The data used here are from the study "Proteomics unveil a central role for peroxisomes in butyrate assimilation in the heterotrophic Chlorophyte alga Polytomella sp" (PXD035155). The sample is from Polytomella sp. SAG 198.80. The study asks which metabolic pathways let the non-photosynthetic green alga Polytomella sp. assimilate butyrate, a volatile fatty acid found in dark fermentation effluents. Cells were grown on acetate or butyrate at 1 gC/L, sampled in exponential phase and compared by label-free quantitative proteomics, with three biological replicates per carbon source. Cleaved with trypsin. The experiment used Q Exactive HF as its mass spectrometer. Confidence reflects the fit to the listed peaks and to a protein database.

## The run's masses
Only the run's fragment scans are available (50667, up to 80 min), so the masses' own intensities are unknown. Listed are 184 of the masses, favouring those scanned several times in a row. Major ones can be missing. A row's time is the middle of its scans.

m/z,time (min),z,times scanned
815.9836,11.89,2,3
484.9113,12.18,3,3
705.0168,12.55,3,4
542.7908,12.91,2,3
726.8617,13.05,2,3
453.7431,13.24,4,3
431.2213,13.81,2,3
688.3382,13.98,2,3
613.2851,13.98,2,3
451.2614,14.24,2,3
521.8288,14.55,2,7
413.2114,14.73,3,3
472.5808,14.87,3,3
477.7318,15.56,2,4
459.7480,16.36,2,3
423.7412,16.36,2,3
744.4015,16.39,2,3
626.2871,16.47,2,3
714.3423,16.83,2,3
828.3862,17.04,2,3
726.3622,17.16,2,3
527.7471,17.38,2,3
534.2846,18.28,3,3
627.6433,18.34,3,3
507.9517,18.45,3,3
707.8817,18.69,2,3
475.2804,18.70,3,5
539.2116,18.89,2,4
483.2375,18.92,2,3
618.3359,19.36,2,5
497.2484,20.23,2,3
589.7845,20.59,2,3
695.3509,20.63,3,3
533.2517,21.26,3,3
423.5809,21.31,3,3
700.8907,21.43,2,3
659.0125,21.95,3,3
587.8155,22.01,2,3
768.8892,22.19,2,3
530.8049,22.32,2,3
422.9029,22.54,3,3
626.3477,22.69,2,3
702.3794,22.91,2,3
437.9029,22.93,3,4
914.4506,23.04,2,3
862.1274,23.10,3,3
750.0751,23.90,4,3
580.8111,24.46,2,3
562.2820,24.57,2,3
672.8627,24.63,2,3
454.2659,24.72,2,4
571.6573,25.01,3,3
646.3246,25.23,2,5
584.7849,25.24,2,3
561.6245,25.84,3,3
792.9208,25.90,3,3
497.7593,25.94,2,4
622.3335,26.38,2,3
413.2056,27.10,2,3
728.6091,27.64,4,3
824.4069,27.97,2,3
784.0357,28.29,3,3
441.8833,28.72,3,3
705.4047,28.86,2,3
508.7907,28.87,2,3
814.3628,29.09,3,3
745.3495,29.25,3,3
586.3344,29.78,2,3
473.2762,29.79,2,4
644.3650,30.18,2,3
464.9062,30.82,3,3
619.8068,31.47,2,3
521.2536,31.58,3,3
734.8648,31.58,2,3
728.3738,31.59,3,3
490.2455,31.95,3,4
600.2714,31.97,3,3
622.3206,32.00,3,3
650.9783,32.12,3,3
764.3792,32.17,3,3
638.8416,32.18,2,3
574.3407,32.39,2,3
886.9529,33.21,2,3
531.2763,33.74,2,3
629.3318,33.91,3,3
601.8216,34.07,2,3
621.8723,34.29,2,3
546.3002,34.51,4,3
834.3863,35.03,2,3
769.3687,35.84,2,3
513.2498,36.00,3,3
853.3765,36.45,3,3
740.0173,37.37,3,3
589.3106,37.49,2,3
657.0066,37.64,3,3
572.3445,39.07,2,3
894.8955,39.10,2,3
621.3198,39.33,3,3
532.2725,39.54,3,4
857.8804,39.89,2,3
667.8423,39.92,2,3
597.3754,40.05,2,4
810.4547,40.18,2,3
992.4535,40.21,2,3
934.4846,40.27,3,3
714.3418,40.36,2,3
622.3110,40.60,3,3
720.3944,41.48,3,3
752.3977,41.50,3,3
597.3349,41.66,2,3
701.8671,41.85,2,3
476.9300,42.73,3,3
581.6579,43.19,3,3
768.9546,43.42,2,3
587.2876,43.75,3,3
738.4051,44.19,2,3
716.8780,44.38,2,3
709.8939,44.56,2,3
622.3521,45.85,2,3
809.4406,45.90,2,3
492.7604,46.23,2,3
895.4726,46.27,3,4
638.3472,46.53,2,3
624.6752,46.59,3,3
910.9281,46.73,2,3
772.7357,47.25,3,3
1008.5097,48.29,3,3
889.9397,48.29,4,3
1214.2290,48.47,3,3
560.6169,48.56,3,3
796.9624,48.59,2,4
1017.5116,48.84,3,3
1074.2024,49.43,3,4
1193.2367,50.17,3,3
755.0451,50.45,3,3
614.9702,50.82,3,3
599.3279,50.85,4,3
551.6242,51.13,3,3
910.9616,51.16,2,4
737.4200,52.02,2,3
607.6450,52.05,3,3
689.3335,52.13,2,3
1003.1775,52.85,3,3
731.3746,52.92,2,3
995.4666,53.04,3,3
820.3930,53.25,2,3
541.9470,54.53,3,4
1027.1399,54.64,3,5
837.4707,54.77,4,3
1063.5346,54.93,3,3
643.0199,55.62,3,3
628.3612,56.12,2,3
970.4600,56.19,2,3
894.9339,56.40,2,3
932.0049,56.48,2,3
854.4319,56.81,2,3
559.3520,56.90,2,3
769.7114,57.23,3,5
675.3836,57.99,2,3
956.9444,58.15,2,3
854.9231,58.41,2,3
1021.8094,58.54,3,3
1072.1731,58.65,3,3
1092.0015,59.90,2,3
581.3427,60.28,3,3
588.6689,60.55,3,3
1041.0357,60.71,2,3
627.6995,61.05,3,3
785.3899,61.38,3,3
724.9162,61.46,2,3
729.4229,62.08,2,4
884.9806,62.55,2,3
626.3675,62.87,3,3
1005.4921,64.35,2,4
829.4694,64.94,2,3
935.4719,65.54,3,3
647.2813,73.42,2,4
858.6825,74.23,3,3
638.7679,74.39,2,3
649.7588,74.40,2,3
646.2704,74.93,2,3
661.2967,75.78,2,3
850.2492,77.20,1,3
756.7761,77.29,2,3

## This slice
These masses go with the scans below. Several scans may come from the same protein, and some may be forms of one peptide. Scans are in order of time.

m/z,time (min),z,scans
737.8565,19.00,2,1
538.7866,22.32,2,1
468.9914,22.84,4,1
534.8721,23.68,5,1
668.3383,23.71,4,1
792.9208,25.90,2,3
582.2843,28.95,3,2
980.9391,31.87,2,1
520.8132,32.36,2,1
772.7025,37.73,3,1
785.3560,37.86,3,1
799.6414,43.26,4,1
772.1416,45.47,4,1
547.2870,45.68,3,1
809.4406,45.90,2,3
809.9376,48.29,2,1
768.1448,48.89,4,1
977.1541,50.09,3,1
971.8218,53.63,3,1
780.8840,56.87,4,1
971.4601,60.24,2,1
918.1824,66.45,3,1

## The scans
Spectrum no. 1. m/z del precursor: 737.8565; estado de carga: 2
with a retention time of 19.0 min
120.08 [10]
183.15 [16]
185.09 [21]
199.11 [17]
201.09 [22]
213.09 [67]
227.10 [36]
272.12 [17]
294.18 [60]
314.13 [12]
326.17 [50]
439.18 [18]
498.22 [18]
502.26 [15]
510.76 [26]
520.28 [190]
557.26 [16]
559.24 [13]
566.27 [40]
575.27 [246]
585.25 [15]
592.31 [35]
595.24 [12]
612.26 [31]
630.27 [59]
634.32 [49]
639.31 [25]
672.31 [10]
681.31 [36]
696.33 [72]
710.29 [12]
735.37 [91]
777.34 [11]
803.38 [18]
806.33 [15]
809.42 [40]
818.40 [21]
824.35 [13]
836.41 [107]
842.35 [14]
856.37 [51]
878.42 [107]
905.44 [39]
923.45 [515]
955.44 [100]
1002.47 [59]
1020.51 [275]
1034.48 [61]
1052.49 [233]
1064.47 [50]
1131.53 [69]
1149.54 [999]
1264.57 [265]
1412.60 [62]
Candidates, best first: {"LPDPESTTNPEFK": "confident, 99%"}
Ions assigned: 120.08 imm(F); 183.15 a2; 185.09 int. PD-CO; 199.11 int. PE-CO; 213.09 int. PD; 227.10 int. PE; 294.18 y2; 314.13 int. PES; 326.17 b3; 439.18 int. PDPE; 520.28 y4; 566.27 y10-H2O^2; 575.27 y10^2; 630.27 int. PESTTN; 634.32 y5; 672.31 y12-H2O^2; 681.31 y12^2; 735.37 y6; 818.40 y7-H2O; 836.41 y7; 905.44 y8-H2O; 923.45 y8; 955.44 b9; 1034.48 b10-H2O; 1052.49 b10; 1131.53 y10-H2O; 1149.54 y10; 1264.57 y11

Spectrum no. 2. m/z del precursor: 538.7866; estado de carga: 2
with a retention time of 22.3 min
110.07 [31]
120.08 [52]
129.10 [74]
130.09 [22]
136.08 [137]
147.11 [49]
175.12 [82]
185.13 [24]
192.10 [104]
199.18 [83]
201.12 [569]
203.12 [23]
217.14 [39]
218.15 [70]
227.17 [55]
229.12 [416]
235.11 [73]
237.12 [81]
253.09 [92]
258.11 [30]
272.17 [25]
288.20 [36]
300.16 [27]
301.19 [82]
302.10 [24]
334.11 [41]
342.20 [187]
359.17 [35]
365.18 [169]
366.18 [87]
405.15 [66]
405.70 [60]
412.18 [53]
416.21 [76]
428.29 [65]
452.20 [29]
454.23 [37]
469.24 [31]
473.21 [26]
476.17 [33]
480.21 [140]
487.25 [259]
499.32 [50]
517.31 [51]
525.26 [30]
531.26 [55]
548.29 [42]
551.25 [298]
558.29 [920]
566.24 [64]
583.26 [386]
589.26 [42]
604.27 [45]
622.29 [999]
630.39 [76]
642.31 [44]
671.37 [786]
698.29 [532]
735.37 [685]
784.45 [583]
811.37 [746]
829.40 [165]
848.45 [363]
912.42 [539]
Candidates, best first: {"DILLAADM[+15.9949]AK": "confident, 99%"}
Ions assigned: 129.10 y1-H2O; 130.09 y1-NH3; 147.11 y1; 201.12 a2; 218.15 y2; 229.12 b2; 258.11 int. AAD; 301.19 y3-CH4SO; 334.11 int. ADM[+15.9949]; 342.20 b3; 365.18 y3; 405.15 int. AADM[+15.9949]; 416.21 y8-NH3^2; 480.21 y4; 487.25 y5-CH4SO; 551.25 y5; 558.29 y6-CH4SO; 604.27 y6-H2O; 622.29 y6; 671.37 y7-CH4SO; 735.37 y7; 784.45 y8-CH4SO; 848.45 y8
Probably mixed in: YTLDNYMR (2+), giving 175.12 y1; 583.26 y4; 698.29 y5; 811.37 y6; 912.42 y7

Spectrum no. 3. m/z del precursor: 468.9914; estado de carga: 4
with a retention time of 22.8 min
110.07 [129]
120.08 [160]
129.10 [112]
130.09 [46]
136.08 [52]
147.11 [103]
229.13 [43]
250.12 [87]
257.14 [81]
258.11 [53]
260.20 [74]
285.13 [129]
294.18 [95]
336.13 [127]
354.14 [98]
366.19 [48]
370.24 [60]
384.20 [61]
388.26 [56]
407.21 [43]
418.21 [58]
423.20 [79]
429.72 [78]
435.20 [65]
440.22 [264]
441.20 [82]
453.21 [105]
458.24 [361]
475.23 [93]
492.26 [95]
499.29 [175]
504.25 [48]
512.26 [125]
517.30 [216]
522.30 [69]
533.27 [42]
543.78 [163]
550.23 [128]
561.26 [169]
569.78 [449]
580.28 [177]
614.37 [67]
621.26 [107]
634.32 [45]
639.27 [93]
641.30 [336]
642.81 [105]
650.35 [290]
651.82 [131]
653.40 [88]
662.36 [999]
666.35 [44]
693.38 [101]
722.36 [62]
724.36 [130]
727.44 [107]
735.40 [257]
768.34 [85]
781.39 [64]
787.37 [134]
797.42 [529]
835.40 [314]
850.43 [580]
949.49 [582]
Candidates, best first: {"KQNSIESHVDAFEQLK": "confident, 99%"}
Ions assigned: 110.07 imm(H); 120.08 b2-H2O^2; 129.10 y1-H2O; 130.09 y1-NH3; 147.11 y1; 258.11 int. EQ; 260.20 y2; 336.13 int. ESH-H2O; 354.14 int. ESH; 370.24 y3-H2O; 388.26 y3; 440.22 b4-H2O; 441.20 b4-NH3; 453.21 int. ESHV; 458.24 b4; 499.29 y4-H2O; 512.26 b9^2; 517.30 y4; 543.78 y9^2; 561.26 b10-NH3^2; 569.78 b10^2; 642.81 y11-H2O^2; 651.82 y11^2; 735.40 y6; 850.43 y7; 949.49 y8

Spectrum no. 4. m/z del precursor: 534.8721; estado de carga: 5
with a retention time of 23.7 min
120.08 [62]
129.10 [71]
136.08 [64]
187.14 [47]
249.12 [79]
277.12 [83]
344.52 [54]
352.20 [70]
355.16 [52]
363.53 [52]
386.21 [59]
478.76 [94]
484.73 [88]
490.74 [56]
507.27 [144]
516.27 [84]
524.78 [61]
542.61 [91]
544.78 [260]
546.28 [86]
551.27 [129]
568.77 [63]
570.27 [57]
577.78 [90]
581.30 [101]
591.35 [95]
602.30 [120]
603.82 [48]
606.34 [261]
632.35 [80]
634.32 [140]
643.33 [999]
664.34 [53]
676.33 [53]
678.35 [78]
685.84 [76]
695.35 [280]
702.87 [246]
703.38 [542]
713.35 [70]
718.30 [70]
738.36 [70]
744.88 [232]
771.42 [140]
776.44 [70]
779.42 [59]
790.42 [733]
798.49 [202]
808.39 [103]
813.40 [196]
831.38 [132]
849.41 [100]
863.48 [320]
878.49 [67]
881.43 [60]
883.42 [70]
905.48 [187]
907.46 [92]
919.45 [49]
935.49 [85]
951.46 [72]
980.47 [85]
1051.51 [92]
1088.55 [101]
Candidates, best first: {"LTPEQAEYIHVSVDGPYKPAHYR": "probable, 90%"}
Ions assigned: 136.08 imm(Y); 187.14 a2; 344.52 y8^3; 355.16 int. PEQ; 363.53 y9^3; 386.21 y6^2; 516.27 y8^2; 542.61 y14^3; 544.78 y9^2; 546.28 y4; 602.30 y10^2; 643.33 y5; 676.33 b12-NH3^2; 695.35 y12^2; 718.30 int. PEQAEY; 744.88 y13^2; 771.42 y6; 813.40 y14^2; 1051.51 y18^2; 1088.55 y9

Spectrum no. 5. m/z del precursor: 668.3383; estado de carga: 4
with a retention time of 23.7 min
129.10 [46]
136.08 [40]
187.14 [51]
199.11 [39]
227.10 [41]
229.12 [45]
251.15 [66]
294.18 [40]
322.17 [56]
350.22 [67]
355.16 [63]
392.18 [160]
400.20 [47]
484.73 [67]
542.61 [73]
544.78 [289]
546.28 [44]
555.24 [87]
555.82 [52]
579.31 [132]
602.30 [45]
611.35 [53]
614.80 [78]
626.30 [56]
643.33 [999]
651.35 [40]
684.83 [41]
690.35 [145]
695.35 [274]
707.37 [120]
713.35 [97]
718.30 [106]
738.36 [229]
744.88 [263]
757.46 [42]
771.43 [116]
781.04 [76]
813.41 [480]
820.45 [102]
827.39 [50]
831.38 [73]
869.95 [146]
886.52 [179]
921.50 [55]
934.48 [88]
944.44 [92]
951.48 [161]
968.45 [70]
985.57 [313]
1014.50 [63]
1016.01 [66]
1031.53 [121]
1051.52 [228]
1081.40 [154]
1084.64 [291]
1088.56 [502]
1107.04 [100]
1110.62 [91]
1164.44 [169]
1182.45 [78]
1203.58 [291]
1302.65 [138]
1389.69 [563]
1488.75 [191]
Same neutral mass as scan 4, in a different charge state and at about the same time. The peaks in common include scan 4's y9, y9^2, y10^2, y12^2, y13^2, y14^2, y14^3 and y18^2.
Candidates, best first: {"LTPEQAEYIHVSVDGPYKPAHYR": "confident, 99%"}
Ions assigned: 136.08 imm(Y); 187.14 a2; 199.11 int. TP; 227.10 int. PE; 251.15 int. IH; 294.18 b3-H2O; 322.17 y5^2; 350.22 int. IHV; 355.16 int. PEQ; 542.61 y14^3; 544.78 y9^2; 546.28 y4; 555.24 int. PEQAE; 602.30 y10^2; 614.80 y21^4; 626.30 y5-NH3; 643.33 y5; 695.35 y12^2; 718.30 int. PEQAEY; 744.88 y13^2; 771.43 y6; 813.41 y14^2; 869.95 y15^2; 934.48 y7; 951.48 y16^2; 1014.50 b18^2; 1016.01 y17^2; 1031.53 y8; 1051.52 y18^2; 1088.56 y9; 1107.04 y19-NH3^2; 1203.58 y10; 1302.65 y11; 1389.69 y12; 1488.75 y13
Probably mixed in: YVHYC[+57.0215]DNETIQGVEFK (3+), giving 400.20 b3; 579.31 y5; 707.37 y6; 820.45 y7; 921.50 y8; 1081.40 b8; 1182.45 b9

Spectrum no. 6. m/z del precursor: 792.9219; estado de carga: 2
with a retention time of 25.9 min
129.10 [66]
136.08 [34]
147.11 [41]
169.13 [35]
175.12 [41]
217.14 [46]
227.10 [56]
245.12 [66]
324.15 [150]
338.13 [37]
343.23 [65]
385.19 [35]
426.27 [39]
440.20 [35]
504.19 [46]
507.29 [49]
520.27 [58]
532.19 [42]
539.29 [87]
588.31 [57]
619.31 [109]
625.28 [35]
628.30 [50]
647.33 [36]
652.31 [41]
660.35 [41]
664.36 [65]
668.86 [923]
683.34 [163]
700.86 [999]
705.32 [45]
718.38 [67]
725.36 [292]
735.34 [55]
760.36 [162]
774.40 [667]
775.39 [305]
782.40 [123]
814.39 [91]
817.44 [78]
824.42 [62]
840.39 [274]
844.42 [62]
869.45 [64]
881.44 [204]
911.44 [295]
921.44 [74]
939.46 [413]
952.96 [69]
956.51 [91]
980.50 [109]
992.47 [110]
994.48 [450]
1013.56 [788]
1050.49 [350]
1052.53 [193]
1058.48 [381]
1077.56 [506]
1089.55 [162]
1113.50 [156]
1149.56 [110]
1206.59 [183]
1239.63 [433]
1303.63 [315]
Candidates, best first: {"AIPPEPVYVEM[+15.9949]PVK": "confident, 99%"}
Ions assigned: 129.10 y1-H2O; 136.08 imm(Y); 147.11 y1; 324.15 int. PPE; 343.23 y3; 426.27 y4-CH4SO; 507.29 y9-CH4SO^2; 520.27 int. PPEPV; 539.29 y9^2; 588.31 int. PVYVE; 619.31 y5; 668.86 y12-CH4SO^2; 683.34 int. PPEPVY; 700.86 y12^2; 718.38 y6; 735.34 int. PVYVEM[+15.9949]; 881.44 y7; 980.50 y8; 1013.56 y9-CH4SO; 1077.56 y9

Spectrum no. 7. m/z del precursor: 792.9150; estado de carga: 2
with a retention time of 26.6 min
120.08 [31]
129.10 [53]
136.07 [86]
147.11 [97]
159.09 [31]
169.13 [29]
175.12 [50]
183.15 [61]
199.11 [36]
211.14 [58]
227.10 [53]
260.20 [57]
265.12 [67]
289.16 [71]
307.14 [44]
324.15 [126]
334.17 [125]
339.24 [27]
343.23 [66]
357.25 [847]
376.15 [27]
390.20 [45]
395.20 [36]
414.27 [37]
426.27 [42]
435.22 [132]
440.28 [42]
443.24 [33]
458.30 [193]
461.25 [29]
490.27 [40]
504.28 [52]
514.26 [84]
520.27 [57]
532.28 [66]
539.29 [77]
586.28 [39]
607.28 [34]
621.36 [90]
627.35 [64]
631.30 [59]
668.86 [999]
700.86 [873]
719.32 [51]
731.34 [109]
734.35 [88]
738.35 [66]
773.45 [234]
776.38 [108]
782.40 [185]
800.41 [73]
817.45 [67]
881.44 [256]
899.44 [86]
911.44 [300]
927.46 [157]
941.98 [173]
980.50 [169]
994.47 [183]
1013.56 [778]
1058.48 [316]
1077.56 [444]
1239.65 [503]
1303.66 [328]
Same precursor as scan 6. Shared peaks include scan 6's y1, y3, y7, y8, y9, y9^2 and y12^2.
Candidates, best first: {"AIPPEPVYVEM[+15.9949]PVK": "confident, 99%"}
Ions assigned: 129.10 y1-H2O; 136.07 imm(Y); 147.11 y1; 324.15 int. PPE; 343.23 y3; 376.15 int. VEM[+15.9949]; 426.27 y4-CH4SO; 490.27 y4; 520.27 int. PPEPV; 539.29 y9^2; 668.86 y12-CH4SO^2; 700.86 y12^2; 881.44 y7; 980.50 y8; 1013.56 y9-CH4SO; 1077.56 y9; 1239.65 y11-CH4SO; 1303.66 y11

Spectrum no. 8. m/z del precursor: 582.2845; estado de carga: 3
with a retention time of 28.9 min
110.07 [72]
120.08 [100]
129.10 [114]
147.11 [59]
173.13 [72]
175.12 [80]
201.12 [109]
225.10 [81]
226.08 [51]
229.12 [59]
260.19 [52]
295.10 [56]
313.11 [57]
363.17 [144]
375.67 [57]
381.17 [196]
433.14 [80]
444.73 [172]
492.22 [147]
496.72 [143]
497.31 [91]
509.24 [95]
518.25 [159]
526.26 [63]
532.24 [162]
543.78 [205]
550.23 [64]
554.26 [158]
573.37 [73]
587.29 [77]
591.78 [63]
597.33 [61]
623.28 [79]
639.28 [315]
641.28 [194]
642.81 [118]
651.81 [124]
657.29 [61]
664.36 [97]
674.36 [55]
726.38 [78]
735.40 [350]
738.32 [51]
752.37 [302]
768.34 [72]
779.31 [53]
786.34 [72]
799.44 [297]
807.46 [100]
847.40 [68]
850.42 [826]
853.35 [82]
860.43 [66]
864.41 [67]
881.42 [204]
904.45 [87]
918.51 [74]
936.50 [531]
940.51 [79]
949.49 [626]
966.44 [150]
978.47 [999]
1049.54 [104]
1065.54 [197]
Against scan 3, the neutral mass is about 128.10 Da lighter. Shared peaks include that scan's y1, y2, y6, y7, y8, y9^2 and y11^2.
Candidates, best first: {"QNSIESHVDAFEQLK": "confident, 99%"}
Ions assigned: 110.07 imm(H); 120.08 imm(F); 129.10 y1-H2O; 147.11 y1; 225.10 b2-H2O; 226.08 b2-NH3; 260.19 y2; 313.11 b3-NH3; 496.72 b9-H2O^2; 532.24 b10-H2O^2; 543.78 y9^2; 587.29 y10^2; 641.28 b6-H2O; 642.81 y11-H2O^2; 651.81 y11^2; 664.36 y5; 735.40 y6; 850.42 y7; 949.49 y8

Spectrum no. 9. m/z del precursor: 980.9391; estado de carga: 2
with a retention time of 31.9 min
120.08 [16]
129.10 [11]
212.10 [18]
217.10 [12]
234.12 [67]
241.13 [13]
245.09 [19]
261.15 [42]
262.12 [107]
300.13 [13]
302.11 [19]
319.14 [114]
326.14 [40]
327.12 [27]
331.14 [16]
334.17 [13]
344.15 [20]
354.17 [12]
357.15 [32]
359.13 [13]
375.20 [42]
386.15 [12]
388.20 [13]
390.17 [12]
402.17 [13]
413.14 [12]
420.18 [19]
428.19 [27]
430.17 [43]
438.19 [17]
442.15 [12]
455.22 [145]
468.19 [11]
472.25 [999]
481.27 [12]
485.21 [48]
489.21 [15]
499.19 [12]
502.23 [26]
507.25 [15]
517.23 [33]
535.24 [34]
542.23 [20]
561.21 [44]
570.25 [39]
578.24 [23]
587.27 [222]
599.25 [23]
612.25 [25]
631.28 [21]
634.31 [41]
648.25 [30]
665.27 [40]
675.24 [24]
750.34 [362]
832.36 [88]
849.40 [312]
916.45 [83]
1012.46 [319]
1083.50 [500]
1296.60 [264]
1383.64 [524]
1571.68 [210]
Candidates, best first: {"NFGAGMSGGVAYVYDPNNK": "confident, 99%"}
Ions assigned: 120.08 imm(F); 129.10 y1-H2O; 212.10 int. PN; 234.12 a2; 245.09 b2-NH3; 261.15 y2; 262.12 b2; 302.11 b3-NH3; 319.14 b3; 326.14 int. PNN; 334.17 int. VAY; 375.20 y3; 390.17 b4; 430.17 b5-NH3; 455.22 y4-NH3; 472.25 y4; 561.21 b6-NH3; 570.25 y5-NH3; 578.24 b6; 587.27 y5; 665.27 b7; 750.34 y6; 849.40 y7; 1012.46 y8; 1083.50 y9; 1383.64 y13

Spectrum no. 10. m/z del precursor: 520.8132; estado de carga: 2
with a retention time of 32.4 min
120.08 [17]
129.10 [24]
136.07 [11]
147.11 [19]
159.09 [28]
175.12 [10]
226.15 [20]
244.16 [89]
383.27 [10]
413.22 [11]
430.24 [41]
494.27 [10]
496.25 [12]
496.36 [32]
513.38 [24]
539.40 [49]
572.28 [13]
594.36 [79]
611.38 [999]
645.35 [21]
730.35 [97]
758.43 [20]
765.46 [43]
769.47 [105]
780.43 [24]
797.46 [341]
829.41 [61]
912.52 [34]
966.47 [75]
Candidates, best first: {"RLLLDWPK": "confident, 99%"}
Ions assigned: 129.10 y1-H2O; 147.11 y1; 159.09 imm(W); 226.15 y2-H2O; 244.16 y2; 383.27 b3; 413.22 y3-NH3; 430.24 y3; 496.36 b4; 594.36 b5-NH3; 611.38 b5; 769.47 a6; 780.43 b6-NH3; 797.46 b6
Probably mixed in: TPNPWHVSFSYAR (3+), giving 175.12 y1; 496.25 y4; 730.35 y6; 829.41 y7; 966.47 y8

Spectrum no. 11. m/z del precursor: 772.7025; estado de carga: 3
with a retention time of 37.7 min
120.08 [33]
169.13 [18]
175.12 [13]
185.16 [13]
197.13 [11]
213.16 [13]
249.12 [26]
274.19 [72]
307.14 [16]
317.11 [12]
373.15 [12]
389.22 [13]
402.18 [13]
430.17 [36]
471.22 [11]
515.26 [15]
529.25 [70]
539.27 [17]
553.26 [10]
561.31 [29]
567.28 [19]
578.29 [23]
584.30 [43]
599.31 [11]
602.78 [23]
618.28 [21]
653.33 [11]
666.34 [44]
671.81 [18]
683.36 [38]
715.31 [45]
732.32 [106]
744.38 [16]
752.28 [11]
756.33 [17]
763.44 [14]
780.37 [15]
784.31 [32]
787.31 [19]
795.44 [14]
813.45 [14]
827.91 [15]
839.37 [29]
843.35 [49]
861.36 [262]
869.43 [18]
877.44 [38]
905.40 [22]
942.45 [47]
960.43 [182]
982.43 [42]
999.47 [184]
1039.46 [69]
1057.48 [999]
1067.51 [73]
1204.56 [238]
Candidates, best first: {"VLANADVSNDLFPVENNDDVR": "confident, 99%"}
Ions assigned: 120.08 imm(F); 169.13 int. PV-CO; 175.12 y1; 185.16 a2; 197.13 int. PV; 213.16 b2; 274.19 y2; 317.11 int. SND; 389.22 y3; 529.25 y9^2; 567.28 b6-NH3; 584.30 b6; 602.78 y10^2; 618.28 y5; 666.34 b7-NH3; 683.36 b7; 732.32 y6; 843.35 y7-H2O; 861.36 y7; 960.43 y8; 982.43 b10-NH3; 999.47 b10; 1039.46 y9-H2O; 1057.48 y9; 1204.56 y10

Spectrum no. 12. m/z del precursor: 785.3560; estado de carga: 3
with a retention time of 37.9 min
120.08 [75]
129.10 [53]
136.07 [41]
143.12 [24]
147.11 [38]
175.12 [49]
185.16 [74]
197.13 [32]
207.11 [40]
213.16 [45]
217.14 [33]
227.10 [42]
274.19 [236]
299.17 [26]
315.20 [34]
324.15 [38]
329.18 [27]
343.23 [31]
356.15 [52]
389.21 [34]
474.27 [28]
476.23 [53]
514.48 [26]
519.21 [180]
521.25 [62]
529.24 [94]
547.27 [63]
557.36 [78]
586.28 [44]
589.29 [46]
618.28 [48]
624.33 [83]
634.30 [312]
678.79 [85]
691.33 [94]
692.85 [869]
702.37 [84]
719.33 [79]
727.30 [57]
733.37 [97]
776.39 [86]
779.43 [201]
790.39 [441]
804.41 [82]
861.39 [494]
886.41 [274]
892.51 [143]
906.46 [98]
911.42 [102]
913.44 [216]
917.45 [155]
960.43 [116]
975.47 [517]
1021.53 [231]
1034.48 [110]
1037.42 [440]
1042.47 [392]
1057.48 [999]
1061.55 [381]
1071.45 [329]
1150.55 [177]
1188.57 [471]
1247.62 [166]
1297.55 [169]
Candidates, best first: {"VLANADVSNDLFPVENNDDVR with a calcium ion in place of two protons (+37.947 Da) (unlocalised)": "possible, 40%"}
Ions assigned: 120.08 imm(F); 175.12 y1; 185.16 a2; 213.16 b2; 274.19 y2; 299.17 int. LAN; 389.21 y3; 618.28 y5; 960.43 y8; 1037.42 b10; 1057.48 y9; 1071.45 y19^2

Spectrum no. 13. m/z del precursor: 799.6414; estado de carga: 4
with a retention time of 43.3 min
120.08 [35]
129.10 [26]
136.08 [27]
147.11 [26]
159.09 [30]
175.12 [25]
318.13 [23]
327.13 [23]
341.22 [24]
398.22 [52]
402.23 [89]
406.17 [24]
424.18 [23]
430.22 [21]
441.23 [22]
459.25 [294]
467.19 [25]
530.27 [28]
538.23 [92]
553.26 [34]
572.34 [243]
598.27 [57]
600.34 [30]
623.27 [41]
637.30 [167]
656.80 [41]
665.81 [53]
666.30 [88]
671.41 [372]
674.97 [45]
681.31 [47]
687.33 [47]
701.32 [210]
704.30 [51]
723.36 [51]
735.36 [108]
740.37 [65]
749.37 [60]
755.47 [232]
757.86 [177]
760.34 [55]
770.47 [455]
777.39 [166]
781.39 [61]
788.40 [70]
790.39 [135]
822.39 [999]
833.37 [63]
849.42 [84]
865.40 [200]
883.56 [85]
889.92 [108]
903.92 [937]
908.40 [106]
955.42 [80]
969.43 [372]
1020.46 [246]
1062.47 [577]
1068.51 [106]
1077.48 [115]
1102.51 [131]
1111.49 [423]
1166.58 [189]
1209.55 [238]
Candidates, best first: {"NSGAHAVVEGVGDHALEYMTGGC[+57.0215]IVVLGPTGK": "confident, 99%"}
Ions assigned: 129.10 y1-H2O; 136.08 imm(Y); 147.11 y1; 402.23 y4; 459.25 y5; 467.19 b5; 538.23 b6; 572.34 y6; 637.30 b7; 656.80 b14-H2O^2; 665.81 b14^2; 671.41 y7; 701.32 b15^2; 749.37 y30^4; 757.86 b16^2; 770.47 y8; 822.39 b17^2; 865.40 b9; 883.56 y9; 903.92 b18^2; 969.43 b19^2

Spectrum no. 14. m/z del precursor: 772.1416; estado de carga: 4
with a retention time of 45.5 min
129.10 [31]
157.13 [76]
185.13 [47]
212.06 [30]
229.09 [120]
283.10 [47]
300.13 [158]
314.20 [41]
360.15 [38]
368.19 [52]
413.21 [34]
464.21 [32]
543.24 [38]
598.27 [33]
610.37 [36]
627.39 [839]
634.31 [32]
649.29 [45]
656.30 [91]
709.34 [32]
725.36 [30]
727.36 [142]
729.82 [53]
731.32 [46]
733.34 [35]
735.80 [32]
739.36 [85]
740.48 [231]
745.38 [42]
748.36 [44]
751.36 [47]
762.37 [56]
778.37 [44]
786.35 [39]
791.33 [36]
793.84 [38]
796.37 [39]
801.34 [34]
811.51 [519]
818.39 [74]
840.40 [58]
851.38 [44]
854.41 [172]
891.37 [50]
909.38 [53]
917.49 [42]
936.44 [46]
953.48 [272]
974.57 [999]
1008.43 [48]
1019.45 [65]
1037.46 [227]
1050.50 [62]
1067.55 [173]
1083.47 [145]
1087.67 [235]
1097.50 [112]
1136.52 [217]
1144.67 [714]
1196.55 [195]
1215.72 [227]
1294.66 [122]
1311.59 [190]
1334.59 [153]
Candidates, best first: {"NNAIVGNIGHFDNEIDM[+15.9949]AGLYAIPNIKR": "probable, 90%"}
Ions assigned: 157.13 int. AI-CO; 185.13 int. AI; 212.06 b2-NH3; 229.09 b2; 283.10 b3-NH3; 300.13 b3; 314.20 y5^2; 413.21 b4; 610.37 y5-NH3; 627.39 y5; 740.48 y6; 748.36 b14^2; 796.37 b15-NH3^2; 811.51 y7; 917.49 y16^2; 974.57 y8; 1087.67 y9; 1144.67 y10; 1215.72 y11

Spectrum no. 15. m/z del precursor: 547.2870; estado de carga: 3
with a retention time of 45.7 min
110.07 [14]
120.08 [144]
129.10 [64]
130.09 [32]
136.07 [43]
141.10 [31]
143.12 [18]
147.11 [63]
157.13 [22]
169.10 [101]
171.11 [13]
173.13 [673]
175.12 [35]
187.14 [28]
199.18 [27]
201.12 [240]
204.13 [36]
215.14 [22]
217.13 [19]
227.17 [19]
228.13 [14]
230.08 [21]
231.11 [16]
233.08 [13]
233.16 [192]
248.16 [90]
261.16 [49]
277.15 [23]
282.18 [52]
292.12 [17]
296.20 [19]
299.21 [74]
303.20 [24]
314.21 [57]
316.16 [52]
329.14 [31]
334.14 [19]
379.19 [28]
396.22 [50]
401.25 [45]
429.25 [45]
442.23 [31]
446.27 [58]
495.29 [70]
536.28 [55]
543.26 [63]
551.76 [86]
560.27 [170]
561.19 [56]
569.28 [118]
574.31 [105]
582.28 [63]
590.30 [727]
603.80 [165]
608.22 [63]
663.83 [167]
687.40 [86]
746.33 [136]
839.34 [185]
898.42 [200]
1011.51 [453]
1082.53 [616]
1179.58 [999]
Candidates, best first: {"SLLFPAINVNDSVTK with a sodium ion in place of a proton (+21.982 Da); the site is not settled": "probable, 90%"}
Ions assigned: 120.08 imm(F); 129.10 y1-H2O; 130.09 y1-NH3; 141.10 int. PA-CO; 147.11 y1; 169.10 int. PA; 173.13 a2; 199.18 int. LL-CO; 201.12 b2; 227.17 int. LL; 228.13 int. IN; 233.16 int. LF-CO; 248.16 y2; 261.16 int. LF; 282.18 int. PAI; 296.20 b3-H2O; 314.21 b3; 316.16 int. FPA; 396.22 int. PAIN; 429.25 int. LFPA; 495.29 int. PAINV; 590.30 y11^2; 663.83 y12^2; 898.42 y8; 1011.51 y9; 1082.53 y10; 1179.58 y11

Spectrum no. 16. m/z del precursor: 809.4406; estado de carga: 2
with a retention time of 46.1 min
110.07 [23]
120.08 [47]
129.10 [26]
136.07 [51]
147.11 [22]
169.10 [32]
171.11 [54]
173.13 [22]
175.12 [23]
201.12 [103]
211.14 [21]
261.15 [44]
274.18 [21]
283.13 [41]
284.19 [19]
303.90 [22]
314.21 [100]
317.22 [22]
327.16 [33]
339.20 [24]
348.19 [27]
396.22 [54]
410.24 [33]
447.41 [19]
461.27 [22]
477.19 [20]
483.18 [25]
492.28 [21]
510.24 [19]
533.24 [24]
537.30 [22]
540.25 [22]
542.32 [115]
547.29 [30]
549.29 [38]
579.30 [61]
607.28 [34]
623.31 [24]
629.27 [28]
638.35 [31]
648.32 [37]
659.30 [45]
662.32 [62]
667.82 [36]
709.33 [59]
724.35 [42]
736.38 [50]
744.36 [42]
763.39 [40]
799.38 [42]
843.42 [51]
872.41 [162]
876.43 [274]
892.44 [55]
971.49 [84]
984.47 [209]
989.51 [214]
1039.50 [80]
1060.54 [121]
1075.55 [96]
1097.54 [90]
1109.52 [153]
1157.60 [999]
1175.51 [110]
Compared with scan 15, this peptide measures about 21.97 Da lighter. The peaks in common include scan 15's b2, b3 and y1. Moved by the same mass, divided by the ion's charge: that scan's y8 to 876.43, y10 to 1060.54, y11 to 1157.60, y11^2 to 579.30.
Candidates, best first: {"SLLFPAINVNDSVTK": "confident, 99%"}
Ions assigned: 120.08 imm(F); 129.10 y1-H2O; 147.11 y1; 169.10 int. PA; 173.13 a2; 201.12 b2; 314.21 b3; 396.22 int. PAIN; 461.27 b4; 549.29 y5; 579.30 y11^2; 876.43 y8; 971.49 y9-H2O; 989.51 y9; 1060.54 y10; 1157.60 y11

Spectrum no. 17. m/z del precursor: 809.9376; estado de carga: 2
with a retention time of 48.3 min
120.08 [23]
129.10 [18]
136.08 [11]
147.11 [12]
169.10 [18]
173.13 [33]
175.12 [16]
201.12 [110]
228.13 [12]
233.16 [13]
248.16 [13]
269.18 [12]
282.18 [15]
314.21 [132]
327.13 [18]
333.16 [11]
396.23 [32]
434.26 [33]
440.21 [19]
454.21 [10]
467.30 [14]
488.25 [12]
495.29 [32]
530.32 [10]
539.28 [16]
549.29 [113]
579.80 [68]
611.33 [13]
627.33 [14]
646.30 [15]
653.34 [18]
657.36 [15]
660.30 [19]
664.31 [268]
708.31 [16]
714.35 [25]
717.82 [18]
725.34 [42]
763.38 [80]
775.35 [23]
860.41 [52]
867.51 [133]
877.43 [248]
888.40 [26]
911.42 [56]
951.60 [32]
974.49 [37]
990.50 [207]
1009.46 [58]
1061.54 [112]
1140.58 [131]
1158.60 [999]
Against scan 16, the neutral mass is about 0.99 Da heavier. Shared peaks include scan 16's b2, b3, y1 and y5. Shifted by that mass, divided by the ion's charge: scan 16's y8 to 877.43, y9 to 990.50, y10 to 1061.54, y11 to 1158.60, y11^2 to 579.80.
Candidates, best first: {"SLLFPAINVN[+0.9840]DSVTK": "confident, 99%"}
Ions assigned: 120.08 imm(F); 129.10 y1-H2O; 147.11 y1; 169.10 int. PA; 173.13 a2; 201.12 b2; 228.13 int. IN; 248.16 y2; 282.18 int. PAI; 314.21 b3; 396.23 int. PAIN; 434.26 y4; 495.29 int. PAINV; 549.29 y5; 579.80 y11^2; 646.30 y6-H2O; 653.34 y12^2; 664.31 y6; 763.38 y7; 860.41 y8-NH3; 877.43 y8; 990.50 y9; 1061.54 y10; 1140.58 y11-H2O; 1158.60 y11

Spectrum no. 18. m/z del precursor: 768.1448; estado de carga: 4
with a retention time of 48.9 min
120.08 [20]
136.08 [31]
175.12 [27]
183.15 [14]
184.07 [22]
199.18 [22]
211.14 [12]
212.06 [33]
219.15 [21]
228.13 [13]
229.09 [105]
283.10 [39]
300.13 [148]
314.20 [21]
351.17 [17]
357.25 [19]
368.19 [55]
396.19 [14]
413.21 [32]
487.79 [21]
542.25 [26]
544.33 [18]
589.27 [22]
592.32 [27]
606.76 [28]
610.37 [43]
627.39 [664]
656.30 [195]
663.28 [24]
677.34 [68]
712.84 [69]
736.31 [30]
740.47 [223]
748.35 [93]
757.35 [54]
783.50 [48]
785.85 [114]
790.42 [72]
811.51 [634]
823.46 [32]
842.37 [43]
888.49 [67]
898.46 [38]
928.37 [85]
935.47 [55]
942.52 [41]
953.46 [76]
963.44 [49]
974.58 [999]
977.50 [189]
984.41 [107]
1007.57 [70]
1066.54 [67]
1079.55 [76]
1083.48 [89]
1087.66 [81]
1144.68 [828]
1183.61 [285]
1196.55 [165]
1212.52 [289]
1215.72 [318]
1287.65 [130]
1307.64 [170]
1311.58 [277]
Relative to scan 14, this peptide measures about 15.99 Da lighter. Shared peaks include that scan's y5, y5^2, y6, y7, y8, y9, y10 and y11.
Candidates, best first: {"NNAIVGNIGHFDNEIDMAGLYAIPNIKR": "probable, 90%"}
Ions assigned: 120.08 imm(F); 136.08 imm(Y); 175.12 y1; 183.15 int. IP-CO; 211.14 int. IP; 212.06 b2-NH3; 228.13 int. NI; 229.09 b2; 283.10 b3-NH3; 300.13 b3; 314.20 y5^2; 396.19 b4-NH3; 413.21 b4; 487.79 y8^2; 544.33 y9^2; 610.37 y5-NH3; 627.39 y5; 740.47 y6; 748.35 b14^2; 811.51 y7; 963.44 b18^2; 974.58 y8; 1087.66 y9; 1144.68 y10; 1215.72 y11

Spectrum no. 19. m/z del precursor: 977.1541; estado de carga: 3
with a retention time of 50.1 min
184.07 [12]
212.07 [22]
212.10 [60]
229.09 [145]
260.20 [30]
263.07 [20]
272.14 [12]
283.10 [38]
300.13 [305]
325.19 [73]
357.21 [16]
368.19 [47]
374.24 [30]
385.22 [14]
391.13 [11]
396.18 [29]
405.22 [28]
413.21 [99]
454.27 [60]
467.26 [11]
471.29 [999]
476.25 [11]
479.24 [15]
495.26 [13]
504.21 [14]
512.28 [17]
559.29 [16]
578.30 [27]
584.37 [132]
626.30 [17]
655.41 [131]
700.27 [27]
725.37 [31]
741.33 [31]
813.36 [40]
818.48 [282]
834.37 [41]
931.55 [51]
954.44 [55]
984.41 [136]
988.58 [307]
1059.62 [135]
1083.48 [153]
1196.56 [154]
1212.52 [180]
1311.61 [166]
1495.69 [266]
Compared with scan 14, this peptide measures about 156.10 Da lighter. The peaks in common include that scan's b2, b3 and b4. Moved by the same mass: that scan's y5 to 471.29 (y4 here), y6 to 584.37 (y5 here), y7 to 655.41 (y6 here), y8 to 818.48 (y7 here), y9 to 931.55 (y8 here).
Candidates, best first: {"NNAIVGNIGHFDNEIDM[+15.9949]AGLYAIPNIK": "confident, 99%"}
Ions assigned: 212.07 b2-NH3; 212.10 int. PN; 229.09 b2; 260.20 y2; 263.07 int. DM[+15.9949]; 272.14 a3; 283.10 b3-NH3; 300.13 b3; 325.19 int. IPN; 357.21 y3-NH3; 374.24 y3; 385.22 a4; 391.13 int. DM[+15.9949]AG; 396.18 b4-NH3; 405.22 int. AGLY; 413.21 b4; 454.27 y4-NH3; 471.29 y4; 495.26 b5-NH3; 512.28 b5; 584.37 y5; 655.41 y6; 818.48 y7; 931.55 y8; 988.58 y9; 1059.62 y10; 1495.69 b14

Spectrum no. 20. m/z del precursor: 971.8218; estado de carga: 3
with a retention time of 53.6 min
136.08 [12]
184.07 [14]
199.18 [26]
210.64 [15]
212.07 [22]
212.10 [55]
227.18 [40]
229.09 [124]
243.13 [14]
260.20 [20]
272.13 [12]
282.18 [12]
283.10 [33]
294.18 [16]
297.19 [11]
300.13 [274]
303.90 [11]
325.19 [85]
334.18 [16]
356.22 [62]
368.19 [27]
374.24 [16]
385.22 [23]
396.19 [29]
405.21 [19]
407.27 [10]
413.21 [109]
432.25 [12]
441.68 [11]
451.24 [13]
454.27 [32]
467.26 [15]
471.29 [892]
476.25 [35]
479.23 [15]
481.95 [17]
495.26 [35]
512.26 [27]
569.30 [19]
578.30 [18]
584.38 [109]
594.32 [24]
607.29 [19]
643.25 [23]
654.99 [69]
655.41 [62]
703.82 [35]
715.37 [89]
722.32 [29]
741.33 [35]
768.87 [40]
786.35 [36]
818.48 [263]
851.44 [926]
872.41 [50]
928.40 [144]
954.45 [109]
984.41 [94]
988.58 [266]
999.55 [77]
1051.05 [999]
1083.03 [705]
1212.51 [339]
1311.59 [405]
Against scan 19, the neutral mass is about 16.00 Da lighter. Recurring here: scan 19's b3, b4, y2, y3, y4, y6, y7 and y9.
Candidates, best first: {"NNAIVGNIGHFDNEIDMAGLYAIPNIK": "probable, 90%"}
Ions assigned: 136.08 imm(Y); 212.07 b2-NH3; 229.09 b2; 260.20 y2; 272.13 a3; 282.18 int. AIP; 283.10 b3-NH3; 300.13 b3; 325.19 int. IPN; 334.18 int. GLY; 374.24 y3; 385.22 a4; 396.19 b4-NH3; 405.21 int. AGLY; 413.21 b4; 454.27 y4-NH3; 471.29 y4; 495.26 b5-NH3; 569.30 b6; 655.41 y6; 818.48 y7; 988.58 y9

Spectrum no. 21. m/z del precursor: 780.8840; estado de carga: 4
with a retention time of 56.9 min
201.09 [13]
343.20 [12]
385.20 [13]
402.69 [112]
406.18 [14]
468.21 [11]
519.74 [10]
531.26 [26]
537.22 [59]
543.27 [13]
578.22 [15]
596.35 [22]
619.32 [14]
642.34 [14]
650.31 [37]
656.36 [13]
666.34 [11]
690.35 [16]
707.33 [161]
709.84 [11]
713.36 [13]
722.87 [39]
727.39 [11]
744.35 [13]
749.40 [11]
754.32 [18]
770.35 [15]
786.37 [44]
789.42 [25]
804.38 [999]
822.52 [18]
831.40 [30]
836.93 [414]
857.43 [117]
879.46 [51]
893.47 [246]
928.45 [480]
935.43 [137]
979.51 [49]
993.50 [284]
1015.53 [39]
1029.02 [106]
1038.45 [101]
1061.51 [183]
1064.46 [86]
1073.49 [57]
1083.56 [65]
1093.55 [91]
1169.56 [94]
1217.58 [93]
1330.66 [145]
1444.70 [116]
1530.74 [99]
Candidates, best first: {"VKDIAEADFGRLELDLAEAEMPGLMAC[+57.0215]R": "confident, 99%"}
Ions assigned: 201.09 int. AE; 343.20 b3; 385.20 int. IAEA; 402.69 y7^2; 406.18 y3; 468.21 y8^2; 537.22 y4; 650.31 y5; 656.36 b6; 707.33 y6; 722.87 b13^2; 727.39 b7; 804.38 y7; 836.93 b15^2; 893.47 b16^2; 935.43 y8; 993.50 b18^2; 1029.02 b19^2; 1064.46 y9; 1093.55 b20^2

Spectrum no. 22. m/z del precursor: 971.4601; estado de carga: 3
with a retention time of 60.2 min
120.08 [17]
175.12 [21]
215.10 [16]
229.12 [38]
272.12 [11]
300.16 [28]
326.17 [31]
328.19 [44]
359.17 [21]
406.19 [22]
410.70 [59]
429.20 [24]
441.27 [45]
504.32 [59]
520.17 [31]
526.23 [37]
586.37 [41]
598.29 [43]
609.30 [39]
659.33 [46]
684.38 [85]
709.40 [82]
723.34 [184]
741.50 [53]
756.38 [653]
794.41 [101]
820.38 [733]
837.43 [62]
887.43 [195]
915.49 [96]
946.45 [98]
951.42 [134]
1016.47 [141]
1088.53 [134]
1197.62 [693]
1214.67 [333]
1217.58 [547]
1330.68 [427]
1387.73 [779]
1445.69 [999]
Candidates, best first: {"DIAEADFGRLELDLAEAEMPGLM[+15.9949]AC[+57.0215]R isolated at M+3": "likely, 75%", "DIAEADFGRLELDLAEAEMP[+15.9949]GLMAC[+57.0215]R isolated at M+3": "unlikely, 15%"}
Ions assigned (first sequence): 120.08 imm(F); 175.12 y1; 229.12 b2; 272.12 int. AEA; 300.16 b3; 406.19 y3; 410.70 y7^2; 429.20 b4; 609.30 b11^2; 723.34 b13^2; 756.38 y7-CH4SO; 820.38 y7; 887.43 y8-CH4SO; 951.42 y8; 1016.47 y9-CH4SO; 1088.53 b10; 1217.58 b11; 1330.68 b12; 1445.69 b13

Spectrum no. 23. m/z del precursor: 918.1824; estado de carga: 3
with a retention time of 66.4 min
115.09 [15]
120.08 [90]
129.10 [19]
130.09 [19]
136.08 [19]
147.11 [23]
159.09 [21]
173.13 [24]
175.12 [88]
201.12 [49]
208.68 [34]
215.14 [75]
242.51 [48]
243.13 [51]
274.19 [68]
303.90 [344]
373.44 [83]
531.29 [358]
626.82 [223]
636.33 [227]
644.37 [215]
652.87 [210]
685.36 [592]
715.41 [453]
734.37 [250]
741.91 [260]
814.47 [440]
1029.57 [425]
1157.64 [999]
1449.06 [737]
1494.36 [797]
Candidates, best first: {"ITGSLHM[+15.9949]TIQTAVLIETLVALGAEVR": "probable, 90%"}
Ions assigned: 173.13 int. SL-CO; 175.12 y1; 201.12 int. SL; 215.14 b2; 274.19 y2; 531.29 y5; 626.82 b12-H2O^2; 644.37 y6; 685.36 b13^2; 715.41 y7; 741.91 b14^2; 814.47 y8; 1157.64 y11

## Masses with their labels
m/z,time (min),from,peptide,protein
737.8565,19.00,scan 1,LPDPESTTNPEFK,Adenosylhomocysteinase (A0A7S0UR49)
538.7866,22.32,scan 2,DILLAADM[+15.9949]AK,Adenosylhomocysteinase (A0A7S0UR49)
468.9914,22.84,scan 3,KQNSIESHVDAFEQLK,Glutamine amidotransferase type-2 domain-containing protein (A0A7S0VRE8)
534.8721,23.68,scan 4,LTPEQAEYIHVSVDGPYKPAHYR,Adenosylhomocysteinase (A0A7S0UR49)
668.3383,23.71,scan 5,LTPEQAEYIHVSVDGPYKPAHYR,Adenosylhomocysteinase (A0A7S0UR49)
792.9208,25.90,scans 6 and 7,AIPPEPVYVEM[+15.9949]PVK,Glutamine amidotransferase type-2 domain-containing protein (A0A7S0VRE8)
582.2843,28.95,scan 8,QNSIESHVDAFEQLK,Glutamine amidotransferase type-2 domain-containing protein (A0A7S0VRE8)
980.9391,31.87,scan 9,NFGAGMSGGVAYVYDPNNK,Glutamine amidotransferase type-2 domain-containing protein (A0A7S0VRE8)
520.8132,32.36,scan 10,RLLLDWPK,Glutamine amidotransferase type-2 domain-containing protein (A0A7S0VRE8)
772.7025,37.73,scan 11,VLANADVSNDLFPVENNDDVR,Glutamine amidotransferase type-2 domain-containing protein (A0A7S0VRE8)
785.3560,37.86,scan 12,"VLANADVSNDLFPVENNDDVR, carrying a calcium ion in place of two protons (+37.947 Da) at an undetermined site (only a guess)","Glutamine amidotransferase type-2 domain-containing protein (A0A7S0VRE8), if the peptide is right"
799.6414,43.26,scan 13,NSGAHAVVEGVGDHALEYMTGGC[+57.0215]IVVLGPTGK,Glutamine amidotransferase type-2 domain-containing protein (A0A7S0VRE8)
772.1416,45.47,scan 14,NNAIVGNIGHFDNEIDM[+15.9949]AGLYAIPNIKR,Adenosylhomocysteinase (A0A7S0UR49)
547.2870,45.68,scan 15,SLLFPAINVNDSVTK with a sodium ion in place of a proton (+21.982 Da) (unlocalised),Adenosylhomocysteinase (A0A7S0UR49)
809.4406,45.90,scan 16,SLLFPAINVNDSVTK,Adenosylhomocysteinase (A0A7S0UR49)
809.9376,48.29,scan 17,SLLFPAINVN[+0.9840]DSVTK,Adenosylhomocysteinase (A0A7S0UR49)
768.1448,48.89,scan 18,NNAIVGNIGHFDNEIDMAGLYAIPNIKR,Adenosylhomocysteinase (A0A7S0UR49)
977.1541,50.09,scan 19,NNAIVGNIGHFDNEIDM[+15.9949]AGLYAIPNIK,Adenosylhomocysteinase (A0A7S0UR49)
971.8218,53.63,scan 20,NNAIVGNIGHFDNEIDMAGLYAIPNIK,Adenosylhomocysteinase (A0A7S0UR49)
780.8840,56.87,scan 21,VKDIAEADFGRLELDLAEAEMPGLMAC[+57.0215]R,Adenosylhomocysteinase (A0A7S0UR49)
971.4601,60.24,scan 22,DIAEADFGRLELDLAEAEMPGLM[+15.9949]AC[+57.0215]R isolated at M+3 (site uncertain),Adenosylhomocysteinase (A0A7S0UR49)
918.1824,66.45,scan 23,ITGSLHM[+15.9949]TIQTAVLIETLVALGAEVR,Adenosylhomocysteinase (A0A7S0UR49)

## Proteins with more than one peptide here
- Scans 1, 2, 4, 5, 14, 15, 16, 17, 18, 19, 20, 21, 22 and 23: 9 peptides of Adenosylhomocysteinase (PPAR00522_LOCUS1099, A0A7S0UR49, Polytomella parva). These scans cover residues 16-43, 57-82, 163-175, 221-235, 329-338, 341-368 and 461-483 of its 484 residues.
- Scans 3, 6, 7, 8, 9, 10, 11 and 13: 7 peptides of Glutamine amidotransferase type-2 domain-containing protein (PPAR00522_LOCUS19650, A0A7S0VRE8, Polytomella parva). These scans cover residues 1370-1383, 1497-1547, 1550-1570, 1590-1597 and 1637-1652 of its 1701 residues. Scan 12 may belong here too.